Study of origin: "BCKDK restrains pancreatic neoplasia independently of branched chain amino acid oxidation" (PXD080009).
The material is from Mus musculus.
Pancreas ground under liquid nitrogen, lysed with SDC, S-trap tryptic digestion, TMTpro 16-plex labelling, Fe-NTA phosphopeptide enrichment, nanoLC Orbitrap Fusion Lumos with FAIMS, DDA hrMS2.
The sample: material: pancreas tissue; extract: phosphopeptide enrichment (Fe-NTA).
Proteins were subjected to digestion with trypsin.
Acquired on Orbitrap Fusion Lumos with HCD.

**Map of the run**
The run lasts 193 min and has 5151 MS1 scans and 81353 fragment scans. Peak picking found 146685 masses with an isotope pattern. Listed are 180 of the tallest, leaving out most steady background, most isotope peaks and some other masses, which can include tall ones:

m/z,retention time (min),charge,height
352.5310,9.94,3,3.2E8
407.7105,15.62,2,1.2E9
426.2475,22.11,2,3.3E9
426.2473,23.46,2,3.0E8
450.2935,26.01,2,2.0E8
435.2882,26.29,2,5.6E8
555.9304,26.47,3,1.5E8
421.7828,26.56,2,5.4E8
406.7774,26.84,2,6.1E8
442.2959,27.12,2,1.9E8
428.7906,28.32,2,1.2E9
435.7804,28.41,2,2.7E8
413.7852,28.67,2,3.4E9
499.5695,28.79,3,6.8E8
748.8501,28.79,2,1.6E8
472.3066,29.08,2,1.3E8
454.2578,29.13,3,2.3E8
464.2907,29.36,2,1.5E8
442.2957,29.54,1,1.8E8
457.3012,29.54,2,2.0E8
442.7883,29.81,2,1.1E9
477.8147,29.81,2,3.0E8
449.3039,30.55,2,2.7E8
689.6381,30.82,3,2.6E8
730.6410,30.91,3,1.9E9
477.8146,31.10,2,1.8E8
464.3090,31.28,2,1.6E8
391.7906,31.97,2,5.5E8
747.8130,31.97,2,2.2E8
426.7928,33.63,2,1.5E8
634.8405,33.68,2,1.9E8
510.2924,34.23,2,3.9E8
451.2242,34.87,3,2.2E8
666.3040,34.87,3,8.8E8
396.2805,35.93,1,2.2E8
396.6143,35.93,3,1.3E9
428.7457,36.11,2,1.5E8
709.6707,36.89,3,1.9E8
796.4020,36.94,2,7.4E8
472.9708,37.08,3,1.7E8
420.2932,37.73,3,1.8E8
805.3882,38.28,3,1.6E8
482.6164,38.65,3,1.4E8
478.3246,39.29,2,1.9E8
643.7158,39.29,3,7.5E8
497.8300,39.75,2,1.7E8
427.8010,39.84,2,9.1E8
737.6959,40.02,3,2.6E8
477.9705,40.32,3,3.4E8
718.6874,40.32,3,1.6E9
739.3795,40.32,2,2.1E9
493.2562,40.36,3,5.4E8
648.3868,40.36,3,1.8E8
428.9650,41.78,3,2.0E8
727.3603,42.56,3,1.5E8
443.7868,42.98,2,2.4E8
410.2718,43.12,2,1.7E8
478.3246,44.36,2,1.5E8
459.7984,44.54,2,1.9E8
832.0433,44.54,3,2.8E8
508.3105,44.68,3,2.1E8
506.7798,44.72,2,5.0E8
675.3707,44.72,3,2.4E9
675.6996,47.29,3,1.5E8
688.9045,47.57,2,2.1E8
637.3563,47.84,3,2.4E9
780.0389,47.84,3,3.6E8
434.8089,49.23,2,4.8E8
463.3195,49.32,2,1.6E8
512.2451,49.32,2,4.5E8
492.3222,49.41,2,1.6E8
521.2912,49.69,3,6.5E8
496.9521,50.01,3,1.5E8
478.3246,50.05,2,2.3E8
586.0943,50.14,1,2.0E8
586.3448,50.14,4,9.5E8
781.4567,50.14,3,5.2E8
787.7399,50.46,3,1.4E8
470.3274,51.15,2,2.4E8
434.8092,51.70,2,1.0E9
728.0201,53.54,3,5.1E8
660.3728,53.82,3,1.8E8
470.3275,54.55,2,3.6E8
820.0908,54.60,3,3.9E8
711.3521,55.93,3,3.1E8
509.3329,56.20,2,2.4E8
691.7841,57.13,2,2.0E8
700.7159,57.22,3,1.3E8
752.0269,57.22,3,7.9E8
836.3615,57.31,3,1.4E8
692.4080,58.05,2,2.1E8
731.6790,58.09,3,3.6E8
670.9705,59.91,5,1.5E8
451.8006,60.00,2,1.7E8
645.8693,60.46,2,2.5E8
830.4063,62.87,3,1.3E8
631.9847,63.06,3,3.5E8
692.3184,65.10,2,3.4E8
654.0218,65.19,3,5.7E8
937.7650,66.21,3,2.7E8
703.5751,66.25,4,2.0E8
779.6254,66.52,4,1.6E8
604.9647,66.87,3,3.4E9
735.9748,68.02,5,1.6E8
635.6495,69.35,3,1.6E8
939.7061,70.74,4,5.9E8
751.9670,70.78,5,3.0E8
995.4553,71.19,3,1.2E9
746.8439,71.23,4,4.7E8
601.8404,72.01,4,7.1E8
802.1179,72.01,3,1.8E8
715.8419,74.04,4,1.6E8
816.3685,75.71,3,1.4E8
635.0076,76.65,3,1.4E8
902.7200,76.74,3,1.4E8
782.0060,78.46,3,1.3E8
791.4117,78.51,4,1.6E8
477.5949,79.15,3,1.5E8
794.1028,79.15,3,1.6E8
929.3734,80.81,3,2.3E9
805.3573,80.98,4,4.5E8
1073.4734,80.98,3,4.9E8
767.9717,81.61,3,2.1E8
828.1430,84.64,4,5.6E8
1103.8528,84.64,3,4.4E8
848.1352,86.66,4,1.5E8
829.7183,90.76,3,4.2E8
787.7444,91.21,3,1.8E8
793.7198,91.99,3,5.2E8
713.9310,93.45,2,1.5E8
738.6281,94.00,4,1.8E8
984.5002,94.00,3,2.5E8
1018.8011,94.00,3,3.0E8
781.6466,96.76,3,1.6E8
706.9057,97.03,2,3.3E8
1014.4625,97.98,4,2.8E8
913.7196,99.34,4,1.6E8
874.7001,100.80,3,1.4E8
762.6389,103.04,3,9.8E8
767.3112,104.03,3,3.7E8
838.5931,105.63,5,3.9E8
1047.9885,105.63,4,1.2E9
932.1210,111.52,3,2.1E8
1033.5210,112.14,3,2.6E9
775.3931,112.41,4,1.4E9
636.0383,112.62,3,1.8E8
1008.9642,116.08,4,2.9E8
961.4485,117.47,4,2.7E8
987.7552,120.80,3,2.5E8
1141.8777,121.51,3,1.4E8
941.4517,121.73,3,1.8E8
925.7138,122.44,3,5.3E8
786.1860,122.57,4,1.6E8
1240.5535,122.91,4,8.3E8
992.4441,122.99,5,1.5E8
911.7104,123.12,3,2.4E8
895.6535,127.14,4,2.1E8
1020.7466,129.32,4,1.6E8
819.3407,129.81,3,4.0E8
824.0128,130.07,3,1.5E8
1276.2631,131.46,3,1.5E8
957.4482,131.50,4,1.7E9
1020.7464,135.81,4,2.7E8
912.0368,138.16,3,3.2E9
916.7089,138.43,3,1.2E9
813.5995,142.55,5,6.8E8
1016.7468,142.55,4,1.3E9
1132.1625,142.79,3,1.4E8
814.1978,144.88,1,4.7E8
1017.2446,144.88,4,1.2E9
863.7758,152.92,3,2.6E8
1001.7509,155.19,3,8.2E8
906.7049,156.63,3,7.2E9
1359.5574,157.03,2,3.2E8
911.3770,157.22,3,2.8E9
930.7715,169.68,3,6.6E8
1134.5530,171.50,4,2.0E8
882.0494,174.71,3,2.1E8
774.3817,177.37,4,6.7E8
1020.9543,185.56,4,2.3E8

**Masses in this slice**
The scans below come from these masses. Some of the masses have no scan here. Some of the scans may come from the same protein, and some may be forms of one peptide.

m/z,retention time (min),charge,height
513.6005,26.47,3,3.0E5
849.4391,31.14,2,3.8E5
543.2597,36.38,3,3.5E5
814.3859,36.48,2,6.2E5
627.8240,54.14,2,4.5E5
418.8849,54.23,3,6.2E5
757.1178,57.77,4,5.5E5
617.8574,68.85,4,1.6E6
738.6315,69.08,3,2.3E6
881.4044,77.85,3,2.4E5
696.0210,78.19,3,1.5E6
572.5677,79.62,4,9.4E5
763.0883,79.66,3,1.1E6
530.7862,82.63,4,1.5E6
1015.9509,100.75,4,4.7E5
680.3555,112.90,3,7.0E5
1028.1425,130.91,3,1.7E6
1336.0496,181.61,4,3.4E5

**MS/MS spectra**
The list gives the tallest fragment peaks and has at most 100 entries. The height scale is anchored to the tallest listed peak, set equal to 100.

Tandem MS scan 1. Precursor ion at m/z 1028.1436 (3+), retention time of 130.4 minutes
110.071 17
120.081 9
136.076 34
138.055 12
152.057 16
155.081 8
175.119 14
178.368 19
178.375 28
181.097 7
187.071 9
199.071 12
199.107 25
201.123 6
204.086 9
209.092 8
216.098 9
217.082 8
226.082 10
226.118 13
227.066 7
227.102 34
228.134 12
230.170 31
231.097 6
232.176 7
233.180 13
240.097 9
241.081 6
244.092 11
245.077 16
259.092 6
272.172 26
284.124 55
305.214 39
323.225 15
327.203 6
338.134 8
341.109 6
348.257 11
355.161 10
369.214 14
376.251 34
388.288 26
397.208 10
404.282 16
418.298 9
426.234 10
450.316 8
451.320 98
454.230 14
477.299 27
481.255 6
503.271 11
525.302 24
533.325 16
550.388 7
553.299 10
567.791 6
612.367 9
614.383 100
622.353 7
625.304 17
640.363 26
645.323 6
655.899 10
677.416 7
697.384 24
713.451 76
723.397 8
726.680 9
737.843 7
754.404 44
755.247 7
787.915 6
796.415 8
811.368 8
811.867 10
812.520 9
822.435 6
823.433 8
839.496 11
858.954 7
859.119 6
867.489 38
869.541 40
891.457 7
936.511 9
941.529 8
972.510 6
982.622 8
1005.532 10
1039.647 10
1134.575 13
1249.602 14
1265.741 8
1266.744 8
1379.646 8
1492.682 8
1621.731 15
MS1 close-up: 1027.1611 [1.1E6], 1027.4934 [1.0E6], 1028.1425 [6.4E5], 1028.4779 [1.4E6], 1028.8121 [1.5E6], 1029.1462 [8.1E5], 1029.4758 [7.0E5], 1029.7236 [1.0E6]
Putative peptide: (tmtpro)-ATYGGLS(ph)S(ph)EDENEPEGLGVVYK(tmtpro)
Conf.: firm
Matched peaks:
- 136.076: immonium Y
- 228.134: internal-GGL
- 284.124: internal-PEG
- 305.214: cleaved tag
- 327.203: internal-GLGV
- 348.257: a1
- 376.251: b1
- 397.208: internal-PEGL
- 451.320: y1
- 454.230: internal-PEGLG
- 477.299: b2
- 553.299: internal-PEGLGV
- 612.367: a3
- 614.383: y2
- 622.353: b3-H2O
- 640.363: b3
- 697.384: b4
- 713.451: y3
- 754.404: b5
- 812.520: y4
- 839.496: a6
- 867.489: b6
- 869.541: y5
- 936.511: b7-H3PO4
- 982.622: y6
- 1039.647: y7
- 1265.741: y9
- 1266.744: y9 isotope

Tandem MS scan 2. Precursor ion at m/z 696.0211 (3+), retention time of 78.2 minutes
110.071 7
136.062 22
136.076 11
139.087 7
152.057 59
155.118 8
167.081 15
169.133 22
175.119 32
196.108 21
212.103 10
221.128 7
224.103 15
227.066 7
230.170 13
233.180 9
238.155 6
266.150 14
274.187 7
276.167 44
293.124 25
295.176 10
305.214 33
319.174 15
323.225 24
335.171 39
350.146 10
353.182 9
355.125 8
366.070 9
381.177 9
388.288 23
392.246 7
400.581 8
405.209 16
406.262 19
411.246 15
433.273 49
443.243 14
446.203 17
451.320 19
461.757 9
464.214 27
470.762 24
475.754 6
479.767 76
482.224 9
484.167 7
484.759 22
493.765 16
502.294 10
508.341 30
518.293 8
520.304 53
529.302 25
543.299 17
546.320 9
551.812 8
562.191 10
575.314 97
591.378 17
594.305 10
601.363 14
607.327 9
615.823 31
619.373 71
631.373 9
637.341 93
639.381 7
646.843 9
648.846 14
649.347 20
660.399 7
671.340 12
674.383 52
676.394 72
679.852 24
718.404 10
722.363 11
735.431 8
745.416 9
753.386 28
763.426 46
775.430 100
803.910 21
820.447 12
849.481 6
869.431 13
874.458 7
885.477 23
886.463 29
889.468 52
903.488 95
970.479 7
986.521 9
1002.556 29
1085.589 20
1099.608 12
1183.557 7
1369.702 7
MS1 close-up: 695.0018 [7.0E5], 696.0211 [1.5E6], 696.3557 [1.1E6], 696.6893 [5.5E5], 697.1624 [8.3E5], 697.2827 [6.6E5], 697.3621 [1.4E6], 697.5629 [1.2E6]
Putative peptide: (tmtpro)-QSVGSGS(ph)PVQTVGLETR
Conf.: firm
Matched peaks:
- 175.119: y1
- 276.167: y2
- 305.214: cleaved tag
- 405.209: y3
- 433.273: b1
- 443.243: y8-H2O++
- 502.294: b2-H2O
- 518.293: y4
- 520.304: b2
- 575.314: y5
- 591.378: a3
- 601.363: b3-H2O
- 619.373: b3
- 674.383: y6
- 676.394: b4
- 735.431: a5
- 745.416: b5-H2O
- 763.426: b5
- 775.430: y7
- 820.447: b6
- 885.477: y8-H2O
- 886.463: y8-NH3
- 889.468: b7-H3PO4
- 903.488: y8
- 986.521: b8-H3PO4
- 1002.556: y9
- 1085.589: b9-H3PO4
- 1099.608: y10
- 1183.557: b9
- 1369.702: y14-H3PO4

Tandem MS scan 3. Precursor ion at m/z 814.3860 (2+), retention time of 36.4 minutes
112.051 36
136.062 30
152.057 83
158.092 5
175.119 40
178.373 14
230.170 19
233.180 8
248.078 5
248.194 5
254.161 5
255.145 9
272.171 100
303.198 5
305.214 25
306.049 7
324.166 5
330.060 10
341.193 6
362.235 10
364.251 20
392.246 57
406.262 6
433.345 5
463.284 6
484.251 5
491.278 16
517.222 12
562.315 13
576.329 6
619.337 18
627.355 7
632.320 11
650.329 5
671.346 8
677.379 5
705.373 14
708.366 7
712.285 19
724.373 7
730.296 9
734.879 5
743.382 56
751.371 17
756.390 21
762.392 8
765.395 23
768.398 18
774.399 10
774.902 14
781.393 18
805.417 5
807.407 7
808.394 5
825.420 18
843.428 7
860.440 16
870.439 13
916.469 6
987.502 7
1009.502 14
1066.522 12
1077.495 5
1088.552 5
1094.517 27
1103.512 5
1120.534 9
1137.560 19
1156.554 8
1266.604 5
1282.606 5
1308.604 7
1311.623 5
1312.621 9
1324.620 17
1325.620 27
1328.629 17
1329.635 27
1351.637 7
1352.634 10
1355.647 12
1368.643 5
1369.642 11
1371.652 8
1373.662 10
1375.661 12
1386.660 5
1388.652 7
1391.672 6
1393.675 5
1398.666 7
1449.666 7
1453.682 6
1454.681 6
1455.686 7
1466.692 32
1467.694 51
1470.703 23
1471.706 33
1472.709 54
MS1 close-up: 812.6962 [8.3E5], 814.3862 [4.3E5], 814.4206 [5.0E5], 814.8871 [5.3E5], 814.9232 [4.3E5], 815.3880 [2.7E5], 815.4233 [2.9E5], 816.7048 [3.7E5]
Putative peptide: (tmtpro)-SPSEGPGATTS(ph)PR
Conf.: firm
Matched peaks:
- 158.092: y1-NH3
- 175.119: y1
- 254.161: y2-H2O
- 255.145: y2-NH3
- 272.171: y2
- 305.214: cleaved tag
- 341.193: y3-H3PO4
- 364.251: a1
- 392.246: b1
- 576.329: b3
- 671.346: y7-H3PO4
- 677.379: a4
- 705.373: b4
- 762.392: b5
- 765.395: parent-H3PO4++
- 768.398: y8-H3PO4
- 825.420: y9-H3PO4
- 916.469: b7
- 987.502: b8
- 1088.552: b9

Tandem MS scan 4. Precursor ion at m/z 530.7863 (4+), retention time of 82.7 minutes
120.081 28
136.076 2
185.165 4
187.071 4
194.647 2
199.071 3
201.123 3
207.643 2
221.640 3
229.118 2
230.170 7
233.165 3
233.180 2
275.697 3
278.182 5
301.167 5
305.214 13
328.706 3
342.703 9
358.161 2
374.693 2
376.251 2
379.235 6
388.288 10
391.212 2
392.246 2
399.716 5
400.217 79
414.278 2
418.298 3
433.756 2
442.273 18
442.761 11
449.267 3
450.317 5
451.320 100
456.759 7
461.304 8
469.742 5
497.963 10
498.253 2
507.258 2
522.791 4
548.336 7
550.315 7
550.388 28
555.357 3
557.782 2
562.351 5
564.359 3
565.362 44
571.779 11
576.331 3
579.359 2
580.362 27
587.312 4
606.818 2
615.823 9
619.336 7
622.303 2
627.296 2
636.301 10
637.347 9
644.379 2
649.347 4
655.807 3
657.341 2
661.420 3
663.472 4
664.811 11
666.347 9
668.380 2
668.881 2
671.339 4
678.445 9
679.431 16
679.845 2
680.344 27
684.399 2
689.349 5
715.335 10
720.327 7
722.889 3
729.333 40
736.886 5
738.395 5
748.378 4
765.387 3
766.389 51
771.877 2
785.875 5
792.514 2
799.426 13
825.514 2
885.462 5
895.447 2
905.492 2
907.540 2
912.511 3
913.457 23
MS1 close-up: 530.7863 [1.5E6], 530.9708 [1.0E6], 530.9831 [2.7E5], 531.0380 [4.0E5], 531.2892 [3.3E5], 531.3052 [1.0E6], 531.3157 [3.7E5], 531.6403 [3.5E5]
Putative peptide: (tmtpro)-RNS(ph)LTGEEGELVK(tmtpro)
Conf.: fair
Alternative assignments: (tmtpro)-RNSLT(ph)GEEGELVK(tmtpro) [speculative]
Positional isomers that this scan does not fully resolve.
Matched peaks, assuming the first:
- 275.697: y2++
- 305.214: cleaved tag
- 379.235: b4-H3PO4++
- 451.320: y1
- 469.742: b5-H2O++
- 498.253: b6-H2O++
- 507.258: b6++
- 522.791: b7-H3PO4++
- 550.388: y2
- 571.779: b7++
- 587.312: b8-H3PO4++
- 615.823: b9-H3PO4++
- 627.296: b8-H2O++
- 636.301: b8++
- 644.379: b3-H3PO4
- 655.807: b9-H2O++
- 663.472: y3
- 664.811: b9++
- 680.344: b10-H3PO4++
- 720.327: b10-H2O++
- 729.333: b10++
- 736.886: b11-H3PO4++
- 785.875: b11++
- 792.514: y4
Likely interfering peptide: (tmtpro)-SGTSEFLNK(tmtpro) (3+), giving b2 449.267, b3 550.315, y2 565.362, b4 637.347, y3 678.445, b5 766.389, y4 825.514, b6 913.457

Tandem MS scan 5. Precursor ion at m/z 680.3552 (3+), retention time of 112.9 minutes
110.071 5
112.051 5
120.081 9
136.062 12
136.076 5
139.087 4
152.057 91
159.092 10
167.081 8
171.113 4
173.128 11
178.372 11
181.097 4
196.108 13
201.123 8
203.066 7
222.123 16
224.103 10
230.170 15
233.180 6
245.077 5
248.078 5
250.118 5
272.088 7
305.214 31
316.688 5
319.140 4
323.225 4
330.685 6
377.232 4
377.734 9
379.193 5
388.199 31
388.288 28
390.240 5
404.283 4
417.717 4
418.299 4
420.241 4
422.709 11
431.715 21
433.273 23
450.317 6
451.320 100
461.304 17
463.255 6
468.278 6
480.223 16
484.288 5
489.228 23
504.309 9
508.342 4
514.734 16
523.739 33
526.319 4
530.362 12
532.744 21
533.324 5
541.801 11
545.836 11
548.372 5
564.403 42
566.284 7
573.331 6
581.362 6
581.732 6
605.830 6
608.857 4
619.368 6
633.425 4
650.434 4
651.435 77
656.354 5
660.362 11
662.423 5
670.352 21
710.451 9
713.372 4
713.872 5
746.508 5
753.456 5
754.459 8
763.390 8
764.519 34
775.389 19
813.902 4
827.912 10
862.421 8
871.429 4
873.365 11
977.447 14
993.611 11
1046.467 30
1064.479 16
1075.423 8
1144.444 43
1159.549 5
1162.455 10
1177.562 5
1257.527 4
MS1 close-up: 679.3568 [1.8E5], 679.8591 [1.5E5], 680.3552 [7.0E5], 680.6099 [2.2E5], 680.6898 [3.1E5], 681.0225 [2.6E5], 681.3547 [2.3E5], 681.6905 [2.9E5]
Putative peptide: (tmtpro)-QAS(ph)SDSDSILSLK(tmtpro)
Conf.: good
Alternative assignments: (tmtpro)-QASS(ph)DSDSILSLK(tmtpro) [speculative]
Positional isomers that this scan does not fully resolve.
Matched peaks, assuming the first:
- 305.214: cleaved tag
- 433.273: b1
- 451.320: y1
- 504.309: b2
- 564.403: y2
- 573.331: b3-H3PO4
- 633.425: y3-H2O
- 651.435: y3
- 660.362: b4-H3PO4
- 746.508: y4-H2O
- 764.519: y4
- 775.389: b5-H3PO4
- 862.421: b6-H3PO4
- 873.365: b5
- 977.447: b7-H3PO4
- 1064.479: b8-H3PO4
- 1075.423: b7
- 1144.444: b8-H2O
- 1162.455: b8
- 1177.562: b9-H3PO4
- 1257.527: b9-H2O

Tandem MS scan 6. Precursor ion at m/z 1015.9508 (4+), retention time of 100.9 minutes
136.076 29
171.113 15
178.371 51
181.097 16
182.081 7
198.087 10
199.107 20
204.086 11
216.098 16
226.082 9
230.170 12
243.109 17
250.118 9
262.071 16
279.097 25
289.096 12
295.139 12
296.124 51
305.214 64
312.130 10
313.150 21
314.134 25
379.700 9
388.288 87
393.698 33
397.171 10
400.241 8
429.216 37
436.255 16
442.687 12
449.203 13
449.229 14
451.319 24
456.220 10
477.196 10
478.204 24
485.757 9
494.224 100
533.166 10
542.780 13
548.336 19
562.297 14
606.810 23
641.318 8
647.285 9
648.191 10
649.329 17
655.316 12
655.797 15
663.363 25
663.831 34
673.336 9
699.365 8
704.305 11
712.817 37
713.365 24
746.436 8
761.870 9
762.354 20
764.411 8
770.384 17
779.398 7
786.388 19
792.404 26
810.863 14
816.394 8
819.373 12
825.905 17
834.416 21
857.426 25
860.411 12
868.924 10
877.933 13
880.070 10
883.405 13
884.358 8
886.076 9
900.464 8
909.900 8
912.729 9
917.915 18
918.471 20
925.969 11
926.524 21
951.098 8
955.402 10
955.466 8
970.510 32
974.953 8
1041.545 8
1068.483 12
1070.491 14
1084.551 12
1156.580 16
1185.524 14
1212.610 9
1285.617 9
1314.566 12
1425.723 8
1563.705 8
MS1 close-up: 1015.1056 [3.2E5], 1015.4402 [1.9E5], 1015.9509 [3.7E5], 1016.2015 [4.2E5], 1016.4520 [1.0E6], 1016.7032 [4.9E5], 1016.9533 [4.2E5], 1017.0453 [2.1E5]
Putative peptide: (tmtpro)-MGS(ph)SHAINQNVNQSLC(cam)QEDDYEDDK(tmtpro)PTNY
Conf.: good
Alternative assignments: (tmtpro)-MGSS(ph)HAINQNVNQSLC(cam)QEDDYEDDK(tmtpro)PTNY [speculative]
Positional isomers that this scan does not fully resolve.
Matched peaks, assuming the first:
- 136.076: immonium Y
- 171.113: internal-PT-CO
- 181.097: internal-PT-H2O
- 182.081: y1
- 198.087: internal-QS-H2O
- 199.107: internal-PT
- 216.098: internal-QS
- 243.109: internal-NQ
- 279.097: y2-NH3
- 289.096: internal-C(cam)Q
- 295.139: internal-PTN-H2O
- 296.124: y2
- 305.214: cleaved tag
- 313.150: internal-PTN
- 393.698: b5-H3PO4++
- 397.171: y3
- 429.216: b6-H3PO4++
- 436.255: b1
- 442.687: b5++
- 456.220: internal-NQNV
- 477.196: y4-NH3
- 478.204: b6++
- 485.757: b7-H3PO4++
- 494.224: y4
- 533.166: internal-C(cam)QED
- 542.780: b8-H3PO4++
- 548.336: internal-DK(tmtpro)
- 562.297: b3-H3PO4
- 606.810: b9-H3PO4++
- 647.285: b9-NH3++
- 649.329: b4-H3PO4
- 655.797: b9++
- 663.363: internal-DDK(tmtpro)
- 663.831: b10-H3PO4++
- 704.305: b10-NH3++
- 712.817: b10++
- 713.365: b11-H3PO4++
- 746.436: internal-DK(tmtpro)PT
- 762.354: b11++
- 770.384: b12-H3PO4++
- 786.388: b5-H3PO4
- 792.404: internal-EDDK(tmtpro)
- 810.863: b12-NH3++
- 819.373: b12++
- 834.416: b13-H3PO4++
- 857.426: b6-H3PO4
- 877.933: b14-H3PO4++
- 883.405: b13++
- 884.358: b5
- 917.915: b14-H2O++
- 926.524: y5
- 955.402: b6
- 970.510: b7-H3PO4
- 974.953: b15-NH3++
- 1041.545: y6
- 1068.483: b7
- 1084.551: b8-H3PO4
- 1156.580: y7
- 1212.610: b9-H3PO4
- 1285.617: y8
- 1425.723: b11-H3PO4
- 1563.705: y10

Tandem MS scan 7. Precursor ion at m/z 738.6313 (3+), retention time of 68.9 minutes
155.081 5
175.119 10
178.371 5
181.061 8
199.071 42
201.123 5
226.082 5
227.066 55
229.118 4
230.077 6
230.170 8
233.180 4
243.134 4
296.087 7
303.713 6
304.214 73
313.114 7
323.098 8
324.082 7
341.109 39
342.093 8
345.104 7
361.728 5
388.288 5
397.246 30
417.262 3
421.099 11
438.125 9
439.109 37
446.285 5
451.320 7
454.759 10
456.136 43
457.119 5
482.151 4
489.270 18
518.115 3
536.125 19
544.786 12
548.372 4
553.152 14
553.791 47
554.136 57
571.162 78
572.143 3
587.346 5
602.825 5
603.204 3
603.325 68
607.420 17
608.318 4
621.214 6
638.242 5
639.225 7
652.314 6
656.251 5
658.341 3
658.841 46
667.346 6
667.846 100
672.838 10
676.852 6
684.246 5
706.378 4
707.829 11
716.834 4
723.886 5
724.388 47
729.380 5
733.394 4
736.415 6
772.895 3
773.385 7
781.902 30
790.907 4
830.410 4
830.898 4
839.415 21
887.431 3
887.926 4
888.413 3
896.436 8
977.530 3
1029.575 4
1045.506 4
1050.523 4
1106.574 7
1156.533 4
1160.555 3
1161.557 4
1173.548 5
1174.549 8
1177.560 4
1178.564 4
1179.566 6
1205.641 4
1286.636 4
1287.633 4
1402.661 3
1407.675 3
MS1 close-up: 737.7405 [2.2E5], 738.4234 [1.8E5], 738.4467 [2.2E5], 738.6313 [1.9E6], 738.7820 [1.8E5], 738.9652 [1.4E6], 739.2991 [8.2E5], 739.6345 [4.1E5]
Putative peptide: (ac)-S(ph)DNDDIEVES(ph)DADK(tmtpro)R
Conf.: firm
Matched peaks:
- 175.119: y1
- 201.123: internal-DI-CO
- 227.066: b2-H3PO4
- 229.118: internal-DI
- 230.077: internal-DN
- 243.134: internal-IE
- 304.214: y2++
- 341.109: b3-H3PO4
- 345.104: internal-DND
- 361.728: y3++
- 397.246: y4++
- 454.759: y5++
- 456.136: b4-H3PO4
- 489.270: y6-H3PO4++
- 553.791: y7-H3PO4++
- 571.162: b5-H3PO4
- 603.325: y8-H3PO4++
- 607.420: y2
- 652.314: y8++
- 667.846: y9-H3PO4++
- 684.246: b6-H3PO4
- 707.829: y9-H2O++
- 716.834: y9++
- 724.388: y10-H3PO4++
- 773.385: y10++
- 781.902: y11-H3PO4++
- 830.898: y11++
- 839.415: y12-H3PO4++
- 896.436: y13-H3PO4++
- 977.530: y6-H3PO4
- 1106.574: y7-H3PO4
- 1205.641: y8-H3PO4

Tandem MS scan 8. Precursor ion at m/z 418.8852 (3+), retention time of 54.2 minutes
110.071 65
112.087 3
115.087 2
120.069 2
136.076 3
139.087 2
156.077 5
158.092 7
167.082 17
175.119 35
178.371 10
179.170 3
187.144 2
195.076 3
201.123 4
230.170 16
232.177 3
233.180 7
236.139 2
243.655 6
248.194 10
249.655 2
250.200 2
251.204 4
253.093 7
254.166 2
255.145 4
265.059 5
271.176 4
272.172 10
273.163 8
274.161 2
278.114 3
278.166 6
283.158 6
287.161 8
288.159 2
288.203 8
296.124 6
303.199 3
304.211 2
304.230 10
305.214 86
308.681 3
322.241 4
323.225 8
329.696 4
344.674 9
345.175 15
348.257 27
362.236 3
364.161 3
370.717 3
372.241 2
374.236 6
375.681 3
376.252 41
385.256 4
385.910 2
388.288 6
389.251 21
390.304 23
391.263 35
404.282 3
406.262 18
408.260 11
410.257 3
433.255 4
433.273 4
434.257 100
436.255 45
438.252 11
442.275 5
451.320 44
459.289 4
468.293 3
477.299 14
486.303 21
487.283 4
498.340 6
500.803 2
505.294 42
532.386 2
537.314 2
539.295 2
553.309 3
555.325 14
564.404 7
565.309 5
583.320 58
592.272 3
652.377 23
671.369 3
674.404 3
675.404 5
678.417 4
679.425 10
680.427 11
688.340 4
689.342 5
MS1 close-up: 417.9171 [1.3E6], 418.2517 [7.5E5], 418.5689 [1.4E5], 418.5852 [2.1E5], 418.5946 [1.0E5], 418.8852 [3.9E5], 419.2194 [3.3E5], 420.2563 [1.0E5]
Putative peptide: (tmtpro)-EAPS(ph)PTLR
Conf.: firm
Matched peaks:
- 112.087: immonium R-NH3
- 158.092: y1-NH3
- 175.119: y1
- 243.655: y4++
- 271.176: y2-NH3
- 278.166: y5-H3PO4++
- 288.203: y2
- 305.214: cleaved tag
- 375.681: y6++
- 389.251: y3
- 406.262: a1
- 434.257: b1
- 468.293: y4-H2O
- 477.299: a2
- 486.303: y4
- 487.283: b2-H2O
- 505.294: b2
- 555.325: y5-H3PO4
- 652.377: y6-H3PO4
- 671.369: b4-H3PO4

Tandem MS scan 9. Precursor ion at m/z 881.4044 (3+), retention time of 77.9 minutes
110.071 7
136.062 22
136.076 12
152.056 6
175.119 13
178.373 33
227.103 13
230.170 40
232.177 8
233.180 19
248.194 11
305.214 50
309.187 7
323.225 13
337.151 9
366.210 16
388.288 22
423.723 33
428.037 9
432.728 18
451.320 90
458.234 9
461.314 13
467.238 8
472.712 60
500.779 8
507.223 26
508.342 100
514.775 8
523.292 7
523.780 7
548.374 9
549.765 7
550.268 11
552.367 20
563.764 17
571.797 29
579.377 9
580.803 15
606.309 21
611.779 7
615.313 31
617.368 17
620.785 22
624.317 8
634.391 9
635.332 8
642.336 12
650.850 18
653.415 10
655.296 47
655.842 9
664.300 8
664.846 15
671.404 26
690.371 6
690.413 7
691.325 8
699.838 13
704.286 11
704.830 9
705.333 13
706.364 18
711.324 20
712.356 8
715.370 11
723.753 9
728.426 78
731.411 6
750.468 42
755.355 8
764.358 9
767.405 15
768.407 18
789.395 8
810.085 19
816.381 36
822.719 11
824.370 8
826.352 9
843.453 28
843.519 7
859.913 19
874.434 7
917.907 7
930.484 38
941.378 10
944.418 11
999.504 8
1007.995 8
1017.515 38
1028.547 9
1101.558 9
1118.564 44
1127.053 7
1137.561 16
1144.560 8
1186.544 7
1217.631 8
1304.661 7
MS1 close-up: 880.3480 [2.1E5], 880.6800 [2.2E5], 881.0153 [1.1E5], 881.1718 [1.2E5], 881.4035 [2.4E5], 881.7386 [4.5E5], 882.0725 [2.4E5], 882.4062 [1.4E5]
Putative peptide: (tmtpro)-RSS(ph)NDS(ph)LNSVTSSDGYGK(tmtpro)
Conf.: tentative
Alternative assignments: (tmtpro)-RS(ph)SNDS(ph)LNSVTSSDGYGK(tmtpro) [speculative]
Positional isomers that this scan does not fully resolve.
Matched peaks, assuming the first:
- 136.076: immonium Y
- 305.214: cleaved tag
- 309.187: b3-H3PO4++
- 366.210: b4-H3PO4++
- 423.723: b5-H3PO4++
- 451.320: y1
- 461.314: b1
- 472.712: b5++
- 507.223: b6-H3PO4++
- 508.342: y2
- 563.764: b7-H3PO4++
- 617.368: b3-H3PO4
- 620.785: b8-H3PO4++
- 664.300: b9-H3PO4++
- 671.404: y3
- 704.286: b9-H2O++
- 728.426: y4
- 731.411: b4-H3PO4
- 764.358: b11-H3PO4++
- 843.453: y5
- 930.484: y6
- 944.418: b5
- 999.504: y7-H2O
- 1017.515: y7
- 1118.564: y8
- 1217.631: y9
- 1304.661: y10

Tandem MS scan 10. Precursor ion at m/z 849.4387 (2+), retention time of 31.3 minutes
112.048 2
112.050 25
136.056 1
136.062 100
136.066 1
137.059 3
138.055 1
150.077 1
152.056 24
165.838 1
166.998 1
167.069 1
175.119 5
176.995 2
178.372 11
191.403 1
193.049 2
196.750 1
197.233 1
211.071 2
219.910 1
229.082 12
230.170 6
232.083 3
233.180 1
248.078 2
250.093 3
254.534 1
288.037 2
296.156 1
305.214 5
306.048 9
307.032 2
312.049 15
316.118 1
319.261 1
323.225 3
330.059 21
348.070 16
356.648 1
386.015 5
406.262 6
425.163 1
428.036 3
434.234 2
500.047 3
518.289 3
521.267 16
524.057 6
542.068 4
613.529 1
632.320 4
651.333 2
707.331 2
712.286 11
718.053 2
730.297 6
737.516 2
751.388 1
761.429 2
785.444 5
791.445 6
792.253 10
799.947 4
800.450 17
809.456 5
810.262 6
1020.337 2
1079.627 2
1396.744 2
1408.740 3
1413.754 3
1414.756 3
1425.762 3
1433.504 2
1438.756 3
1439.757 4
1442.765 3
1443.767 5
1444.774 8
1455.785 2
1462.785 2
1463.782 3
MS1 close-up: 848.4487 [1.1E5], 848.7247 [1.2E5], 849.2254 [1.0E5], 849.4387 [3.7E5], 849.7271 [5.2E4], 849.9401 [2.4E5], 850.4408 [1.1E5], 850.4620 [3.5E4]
Putative peptide: (tmtpro)-K(tmtpro)SS(ph)ADSTSAR
Conf.: tentative
Alternative assignments: (tmtpro)-K(tmtpro)S(ph)SADSTSAR [speculative]
Positional isomers that this scan does not fully resolve.
Matched peaks, assuming the first:
- 175.119: y1
- 305.214: cleaved tag
- 434.234: y4
- 521.267: y5
- 707.331: y7
- 737.516: b1
- 800.450: parent-H3PO4++
- 1079.627: b5-H3PO4

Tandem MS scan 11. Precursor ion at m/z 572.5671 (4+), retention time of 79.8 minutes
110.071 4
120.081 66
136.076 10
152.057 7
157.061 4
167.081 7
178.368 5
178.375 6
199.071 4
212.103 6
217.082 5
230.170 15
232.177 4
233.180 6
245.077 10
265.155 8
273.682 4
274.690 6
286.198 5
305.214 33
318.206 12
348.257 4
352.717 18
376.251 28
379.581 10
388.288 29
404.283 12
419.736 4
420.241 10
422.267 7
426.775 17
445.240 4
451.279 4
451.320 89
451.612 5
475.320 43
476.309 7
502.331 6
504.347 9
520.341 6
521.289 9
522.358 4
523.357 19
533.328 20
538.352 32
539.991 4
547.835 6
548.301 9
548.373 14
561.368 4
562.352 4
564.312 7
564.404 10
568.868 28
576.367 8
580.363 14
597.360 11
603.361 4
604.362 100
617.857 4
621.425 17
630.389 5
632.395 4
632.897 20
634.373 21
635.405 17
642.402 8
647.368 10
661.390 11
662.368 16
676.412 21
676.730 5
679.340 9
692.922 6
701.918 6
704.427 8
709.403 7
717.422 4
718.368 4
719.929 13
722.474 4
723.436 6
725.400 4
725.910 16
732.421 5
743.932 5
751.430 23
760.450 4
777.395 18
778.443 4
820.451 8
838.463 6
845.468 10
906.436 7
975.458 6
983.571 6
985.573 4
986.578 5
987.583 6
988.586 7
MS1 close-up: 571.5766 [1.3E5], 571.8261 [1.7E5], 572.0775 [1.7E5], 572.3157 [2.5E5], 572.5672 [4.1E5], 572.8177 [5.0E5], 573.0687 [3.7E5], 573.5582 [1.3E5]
Putative peptide: (tmtpro)-AVEFSSGAK(tmtpro)S(ph)PSK(tmtpro)
Conf.: firm
Matched peaks:
- 120.081: immonium F
- 305.214: cleaved tag
- 318.206: y3++
- 348.257: a1
- 352.717: y4-H3PO4++
- 376.251: b1
- 451.320: y1
- 475.320: b2
- 504.347: internal-AK(tmtpro)
- 520.341: y2-H2O
- 538.352: y2
- 561.368: internal-GAK(tmtpro)
- 568.868: y5-H3PO4++
- 576.367: a3
- 604.362: b3
- 617.857: y5++
- 632.897: y7-H3PO4++
- 635.405: y3
- 676.412: y8-H3PO4++
- 704.427: y4-H3PO4
- 719.929: y9-H3PO4++
- 723.436: a4
- 725.400: y8++
- 751.430: b4
- 820.451: b5-H2O
- 838.463: b5

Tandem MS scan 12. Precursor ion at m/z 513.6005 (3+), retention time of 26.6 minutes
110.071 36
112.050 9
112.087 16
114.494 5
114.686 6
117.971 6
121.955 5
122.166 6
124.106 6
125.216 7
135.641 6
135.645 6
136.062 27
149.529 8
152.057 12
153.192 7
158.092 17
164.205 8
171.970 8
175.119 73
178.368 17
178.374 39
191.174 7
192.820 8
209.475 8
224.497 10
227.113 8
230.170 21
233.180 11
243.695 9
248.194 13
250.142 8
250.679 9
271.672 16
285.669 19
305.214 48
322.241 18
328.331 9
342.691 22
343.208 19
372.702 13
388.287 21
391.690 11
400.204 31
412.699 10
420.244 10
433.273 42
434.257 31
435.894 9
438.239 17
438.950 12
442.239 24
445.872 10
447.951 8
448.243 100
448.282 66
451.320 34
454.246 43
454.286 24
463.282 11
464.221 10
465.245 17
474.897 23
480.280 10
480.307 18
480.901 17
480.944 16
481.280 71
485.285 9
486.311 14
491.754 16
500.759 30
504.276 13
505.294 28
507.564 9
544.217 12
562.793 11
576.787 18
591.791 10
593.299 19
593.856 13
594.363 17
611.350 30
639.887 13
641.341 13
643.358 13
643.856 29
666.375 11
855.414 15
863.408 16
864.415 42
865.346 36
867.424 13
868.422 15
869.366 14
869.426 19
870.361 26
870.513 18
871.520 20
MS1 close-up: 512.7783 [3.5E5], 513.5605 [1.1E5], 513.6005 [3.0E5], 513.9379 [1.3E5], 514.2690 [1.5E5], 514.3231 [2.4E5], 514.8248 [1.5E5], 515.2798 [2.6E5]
Putative peptide: (tmtpro)-QHNDEC(cam)K(tmtpro)
Conf.: fair
Matched peaks:
- 110.071: immonium H
- 285.669: b2++
- 305.214: cleaved tag
- 342.691: b3++
- 391.690: b4-NH3++
- 400.204: b4++
- 433.273: b1
- 451.320: y1
- 611.350: y2
- 855.414: y4

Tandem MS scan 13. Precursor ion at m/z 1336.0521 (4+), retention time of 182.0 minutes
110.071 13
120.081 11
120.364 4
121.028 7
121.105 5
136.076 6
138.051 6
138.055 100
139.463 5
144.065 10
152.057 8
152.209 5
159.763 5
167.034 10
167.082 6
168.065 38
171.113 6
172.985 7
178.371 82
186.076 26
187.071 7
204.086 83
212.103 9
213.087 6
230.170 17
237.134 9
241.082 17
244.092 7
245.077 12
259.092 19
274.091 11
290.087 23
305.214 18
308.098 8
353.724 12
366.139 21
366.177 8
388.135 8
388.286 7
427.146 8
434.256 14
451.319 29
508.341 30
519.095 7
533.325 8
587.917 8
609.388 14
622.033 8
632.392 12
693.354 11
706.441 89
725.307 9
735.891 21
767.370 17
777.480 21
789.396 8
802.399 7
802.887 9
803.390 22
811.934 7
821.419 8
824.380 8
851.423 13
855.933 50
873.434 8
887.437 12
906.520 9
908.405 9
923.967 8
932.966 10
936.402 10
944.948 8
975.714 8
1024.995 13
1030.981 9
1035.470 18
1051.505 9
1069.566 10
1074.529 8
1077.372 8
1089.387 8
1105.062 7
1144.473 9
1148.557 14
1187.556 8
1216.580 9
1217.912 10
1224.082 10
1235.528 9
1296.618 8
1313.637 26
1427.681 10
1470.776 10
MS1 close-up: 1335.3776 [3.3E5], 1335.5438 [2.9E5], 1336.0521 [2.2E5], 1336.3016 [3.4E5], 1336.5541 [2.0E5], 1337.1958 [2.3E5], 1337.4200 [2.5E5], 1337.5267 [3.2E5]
Putative peptide: unknown

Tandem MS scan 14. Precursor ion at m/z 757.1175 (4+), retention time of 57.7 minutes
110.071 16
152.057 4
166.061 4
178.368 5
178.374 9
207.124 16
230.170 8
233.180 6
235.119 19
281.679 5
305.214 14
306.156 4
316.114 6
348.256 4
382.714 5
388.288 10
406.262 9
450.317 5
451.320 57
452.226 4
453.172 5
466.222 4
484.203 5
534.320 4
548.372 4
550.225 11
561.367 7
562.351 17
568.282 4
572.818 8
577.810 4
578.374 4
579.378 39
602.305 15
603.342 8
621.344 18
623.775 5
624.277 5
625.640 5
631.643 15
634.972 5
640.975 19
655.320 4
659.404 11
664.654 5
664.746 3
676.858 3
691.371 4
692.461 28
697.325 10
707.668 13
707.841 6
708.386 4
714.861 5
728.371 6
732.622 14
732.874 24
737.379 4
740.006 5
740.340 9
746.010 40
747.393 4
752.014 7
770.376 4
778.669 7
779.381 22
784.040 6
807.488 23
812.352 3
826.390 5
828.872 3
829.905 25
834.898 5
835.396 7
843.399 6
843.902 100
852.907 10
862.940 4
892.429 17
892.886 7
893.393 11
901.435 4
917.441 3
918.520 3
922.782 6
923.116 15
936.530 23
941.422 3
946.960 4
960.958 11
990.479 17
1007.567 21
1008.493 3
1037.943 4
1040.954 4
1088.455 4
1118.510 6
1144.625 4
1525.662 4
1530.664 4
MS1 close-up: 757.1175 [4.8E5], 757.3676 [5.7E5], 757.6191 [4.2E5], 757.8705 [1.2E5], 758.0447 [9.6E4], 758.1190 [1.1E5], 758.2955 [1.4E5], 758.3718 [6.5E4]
Putative peptide: (tmtpro)-TQS(ph)SGQDGRPQEEPHAEDLQK(tmtpro)
Conf.: fair
Alternative assignments: (tmtpro)-TQSS(ph)GQDGRPQEEPHAEDLQK(tmtpro) [speculative]
Positional isomers that this scan does not fully resolve.
Matched peaks, assuming the first:
- 110.071: immonium H
- 207.124: internal-PH-CO
- 235.119: internal-PH
- 281.679: y2-NH3++
- 305.214: cleaved tag
- 306.156: internal-PHA
- 316.114: internal-AED
- 406.262: b1
- 451.320: y1
- 453.172: internal-HAED
- 484.203: internal-PQEE
- 534.320: b2
- 550.225: internal-PHAED
- 561.367: y2-H2O
- 562.351: y2-NH3
- 572.818: y7++
- 579.378: y2
- 602.305: b9-H3PO4++
- 603.342: b3-H3PO4
- 621.344: y8++
- 676.858: y9-H2O++
- 692.461: y3
- 714.861: b11-H3PO4++
- 732.622: parent-H3PO4++++
- 732.874: parent-H3PO4++++ isotope
- 747.393: b5-H3PO4
- 778.669: b18+++
- 779.381: b12-H3PO4++
- 807.488: y4
- 843.902: b13-H3PO4++
- 862.940: y12++
- 892.429: b14-H3PO4++
- 892.886: b13++
- 893.393: b13++ isotope
- 918.520: y5-H2O
- 936.530: y5
- 941.422: b14++
- 960.958: b15-H3PO4++
- 990.479: b7-H3PO4
- 1007.567: y6
- 1088.455: b7
- 1118.510: b18-H3PO4++
- 1144.625: y7

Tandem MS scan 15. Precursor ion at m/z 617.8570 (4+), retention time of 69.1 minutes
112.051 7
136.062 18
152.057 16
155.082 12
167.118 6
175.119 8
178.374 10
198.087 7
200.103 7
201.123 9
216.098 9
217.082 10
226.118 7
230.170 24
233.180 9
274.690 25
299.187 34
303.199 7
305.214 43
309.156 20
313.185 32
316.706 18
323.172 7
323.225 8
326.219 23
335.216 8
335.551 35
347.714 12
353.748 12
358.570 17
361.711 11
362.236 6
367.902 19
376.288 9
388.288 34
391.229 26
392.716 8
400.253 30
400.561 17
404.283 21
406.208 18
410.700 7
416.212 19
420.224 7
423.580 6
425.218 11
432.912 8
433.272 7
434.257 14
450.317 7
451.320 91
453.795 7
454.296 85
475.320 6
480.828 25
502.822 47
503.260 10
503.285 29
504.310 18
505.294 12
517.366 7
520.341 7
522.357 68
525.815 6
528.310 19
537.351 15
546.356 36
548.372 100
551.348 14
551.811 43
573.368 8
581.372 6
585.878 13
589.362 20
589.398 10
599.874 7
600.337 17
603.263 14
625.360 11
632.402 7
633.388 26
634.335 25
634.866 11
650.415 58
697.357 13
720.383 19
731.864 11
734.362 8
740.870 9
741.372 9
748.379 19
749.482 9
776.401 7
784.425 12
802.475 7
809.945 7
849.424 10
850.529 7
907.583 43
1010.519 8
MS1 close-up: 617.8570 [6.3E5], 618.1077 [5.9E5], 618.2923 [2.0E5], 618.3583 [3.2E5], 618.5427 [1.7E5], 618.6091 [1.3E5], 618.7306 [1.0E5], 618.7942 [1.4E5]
Putative peptide: (tmtpro)-SK(tmtpro)T(ph)PPPPPQTVQAK(tmtpro)
Conf.: fair
Alternative assignments: (tmtpro)-S(ph)K(tmtpro)TPPPPPQTVQAK(tmtpro) [speculative]
Positional isomers that this scan does not fully resolve.
Matched peaks, assuming the first:
- 305.214: cleaved tag
- 323.172: internal-PPQ
- 420.224: internal-PPPQ
- 451.320: y1
- 454.296: b3-H3PO4++
- 502.822: b4-H3PO4++
- 503.285: b3++
- 522.357: y2
- 551.348: b5-H3PO4++
- 551.811: b4++
- 599.874: b6-H3PO4++
- 600.337: b5++
- 632.402: y3-H2O
- 633.388: y3-NH3
- 650.415: y3
- 749.482: y4
- 809.945: b9++
- 850.529: y5
- 907.583: b3-H3PO4

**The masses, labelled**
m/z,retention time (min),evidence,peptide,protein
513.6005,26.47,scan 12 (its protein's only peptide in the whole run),(tmtpro)-QHNDEC(cam)K(tmtpro) (uncertain),"Fen1, if the peptide is right (rests on one peptide)"
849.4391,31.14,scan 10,(tmtpro)-K(tmtpro)SS(ph)ADSTSAR (only a guess),"Apc, if the peptide is right"
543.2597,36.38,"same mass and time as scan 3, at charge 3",(tmtpro)-SPSEGPGATTS(ph)PR,Apc
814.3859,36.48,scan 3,(tmtpro)-SPSEGPGATTS(ph)PR,Apc
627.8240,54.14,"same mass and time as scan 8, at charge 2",(tmtpro)-EAPS(ph)PTLR,Apc
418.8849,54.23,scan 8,(tmtpro)-EAPS(ph)PTLR,Apc
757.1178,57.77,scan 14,(tmtpro)-TQS(ph)SGQDGRPQEEPHAEDLQK(tmtpro) (site uncertain),Pip5k1c
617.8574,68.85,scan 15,(tmtpro)-SK(tmtpro)T(ph)PPPPPQTVQAK(tmtpro) (site uncertain),Apc
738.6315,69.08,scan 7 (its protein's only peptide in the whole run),(ac)-S(ph)DNDDIEVES(ph)DADK(tmtpro)R,Max (rests on one peptide)
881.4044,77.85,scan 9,(tmtpro)-RSS(ph)NDS(ph)LNSVTSSDGYGK(tmtpro) (site uncertain),Apc
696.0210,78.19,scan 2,(tmtpro)-QSVGSGS(ph)PVQTVGLETR,Apc
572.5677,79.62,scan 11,(tmtpro)-AVEFSSGAK(tmtpro)S(ph)PSK(tmtpro),Apc
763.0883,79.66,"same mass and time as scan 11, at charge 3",(tmtpro)-AVEFSSGAK(tmtpro)S(ph)PSK(tmtpro),Apc
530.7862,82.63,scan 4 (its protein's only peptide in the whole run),(tmtpro)-RNS(ph)LTGEEGELVK(tmtpro) (site uncertain),Sgpp1 (rests on one peptide)
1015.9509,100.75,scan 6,(tmtpro)-MGS(ph)SHAINQNVNQSLC(cam)QEDDYEDDK(tmtpro)PTNY (site uncertain),Apc
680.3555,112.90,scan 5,(tmtpro)-QAS(ph)SDSDSILSLK(tmtpro) (site uncertain),Apc
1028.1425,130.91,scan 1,(tmtpro)-ATYGGLS(ph)S(ph)EDENEPEGLGVVYK(tmtpro),Rnf113a1
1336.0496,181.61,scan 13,not assigned,-

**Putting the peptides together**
- Scans 2, 3, 5, 6, 8, 9, 11 and 15: 8 peptides of Adenomatous polyposis coli protein (Apc, Q61315). These scans cover residues 956-973, 1113-1141, 1350-1362, 1435-1448, 2127-2139, 2260-2272, 2446-2453 and 2707-2723 of its 2845 residues. Scan 10 may belong here too.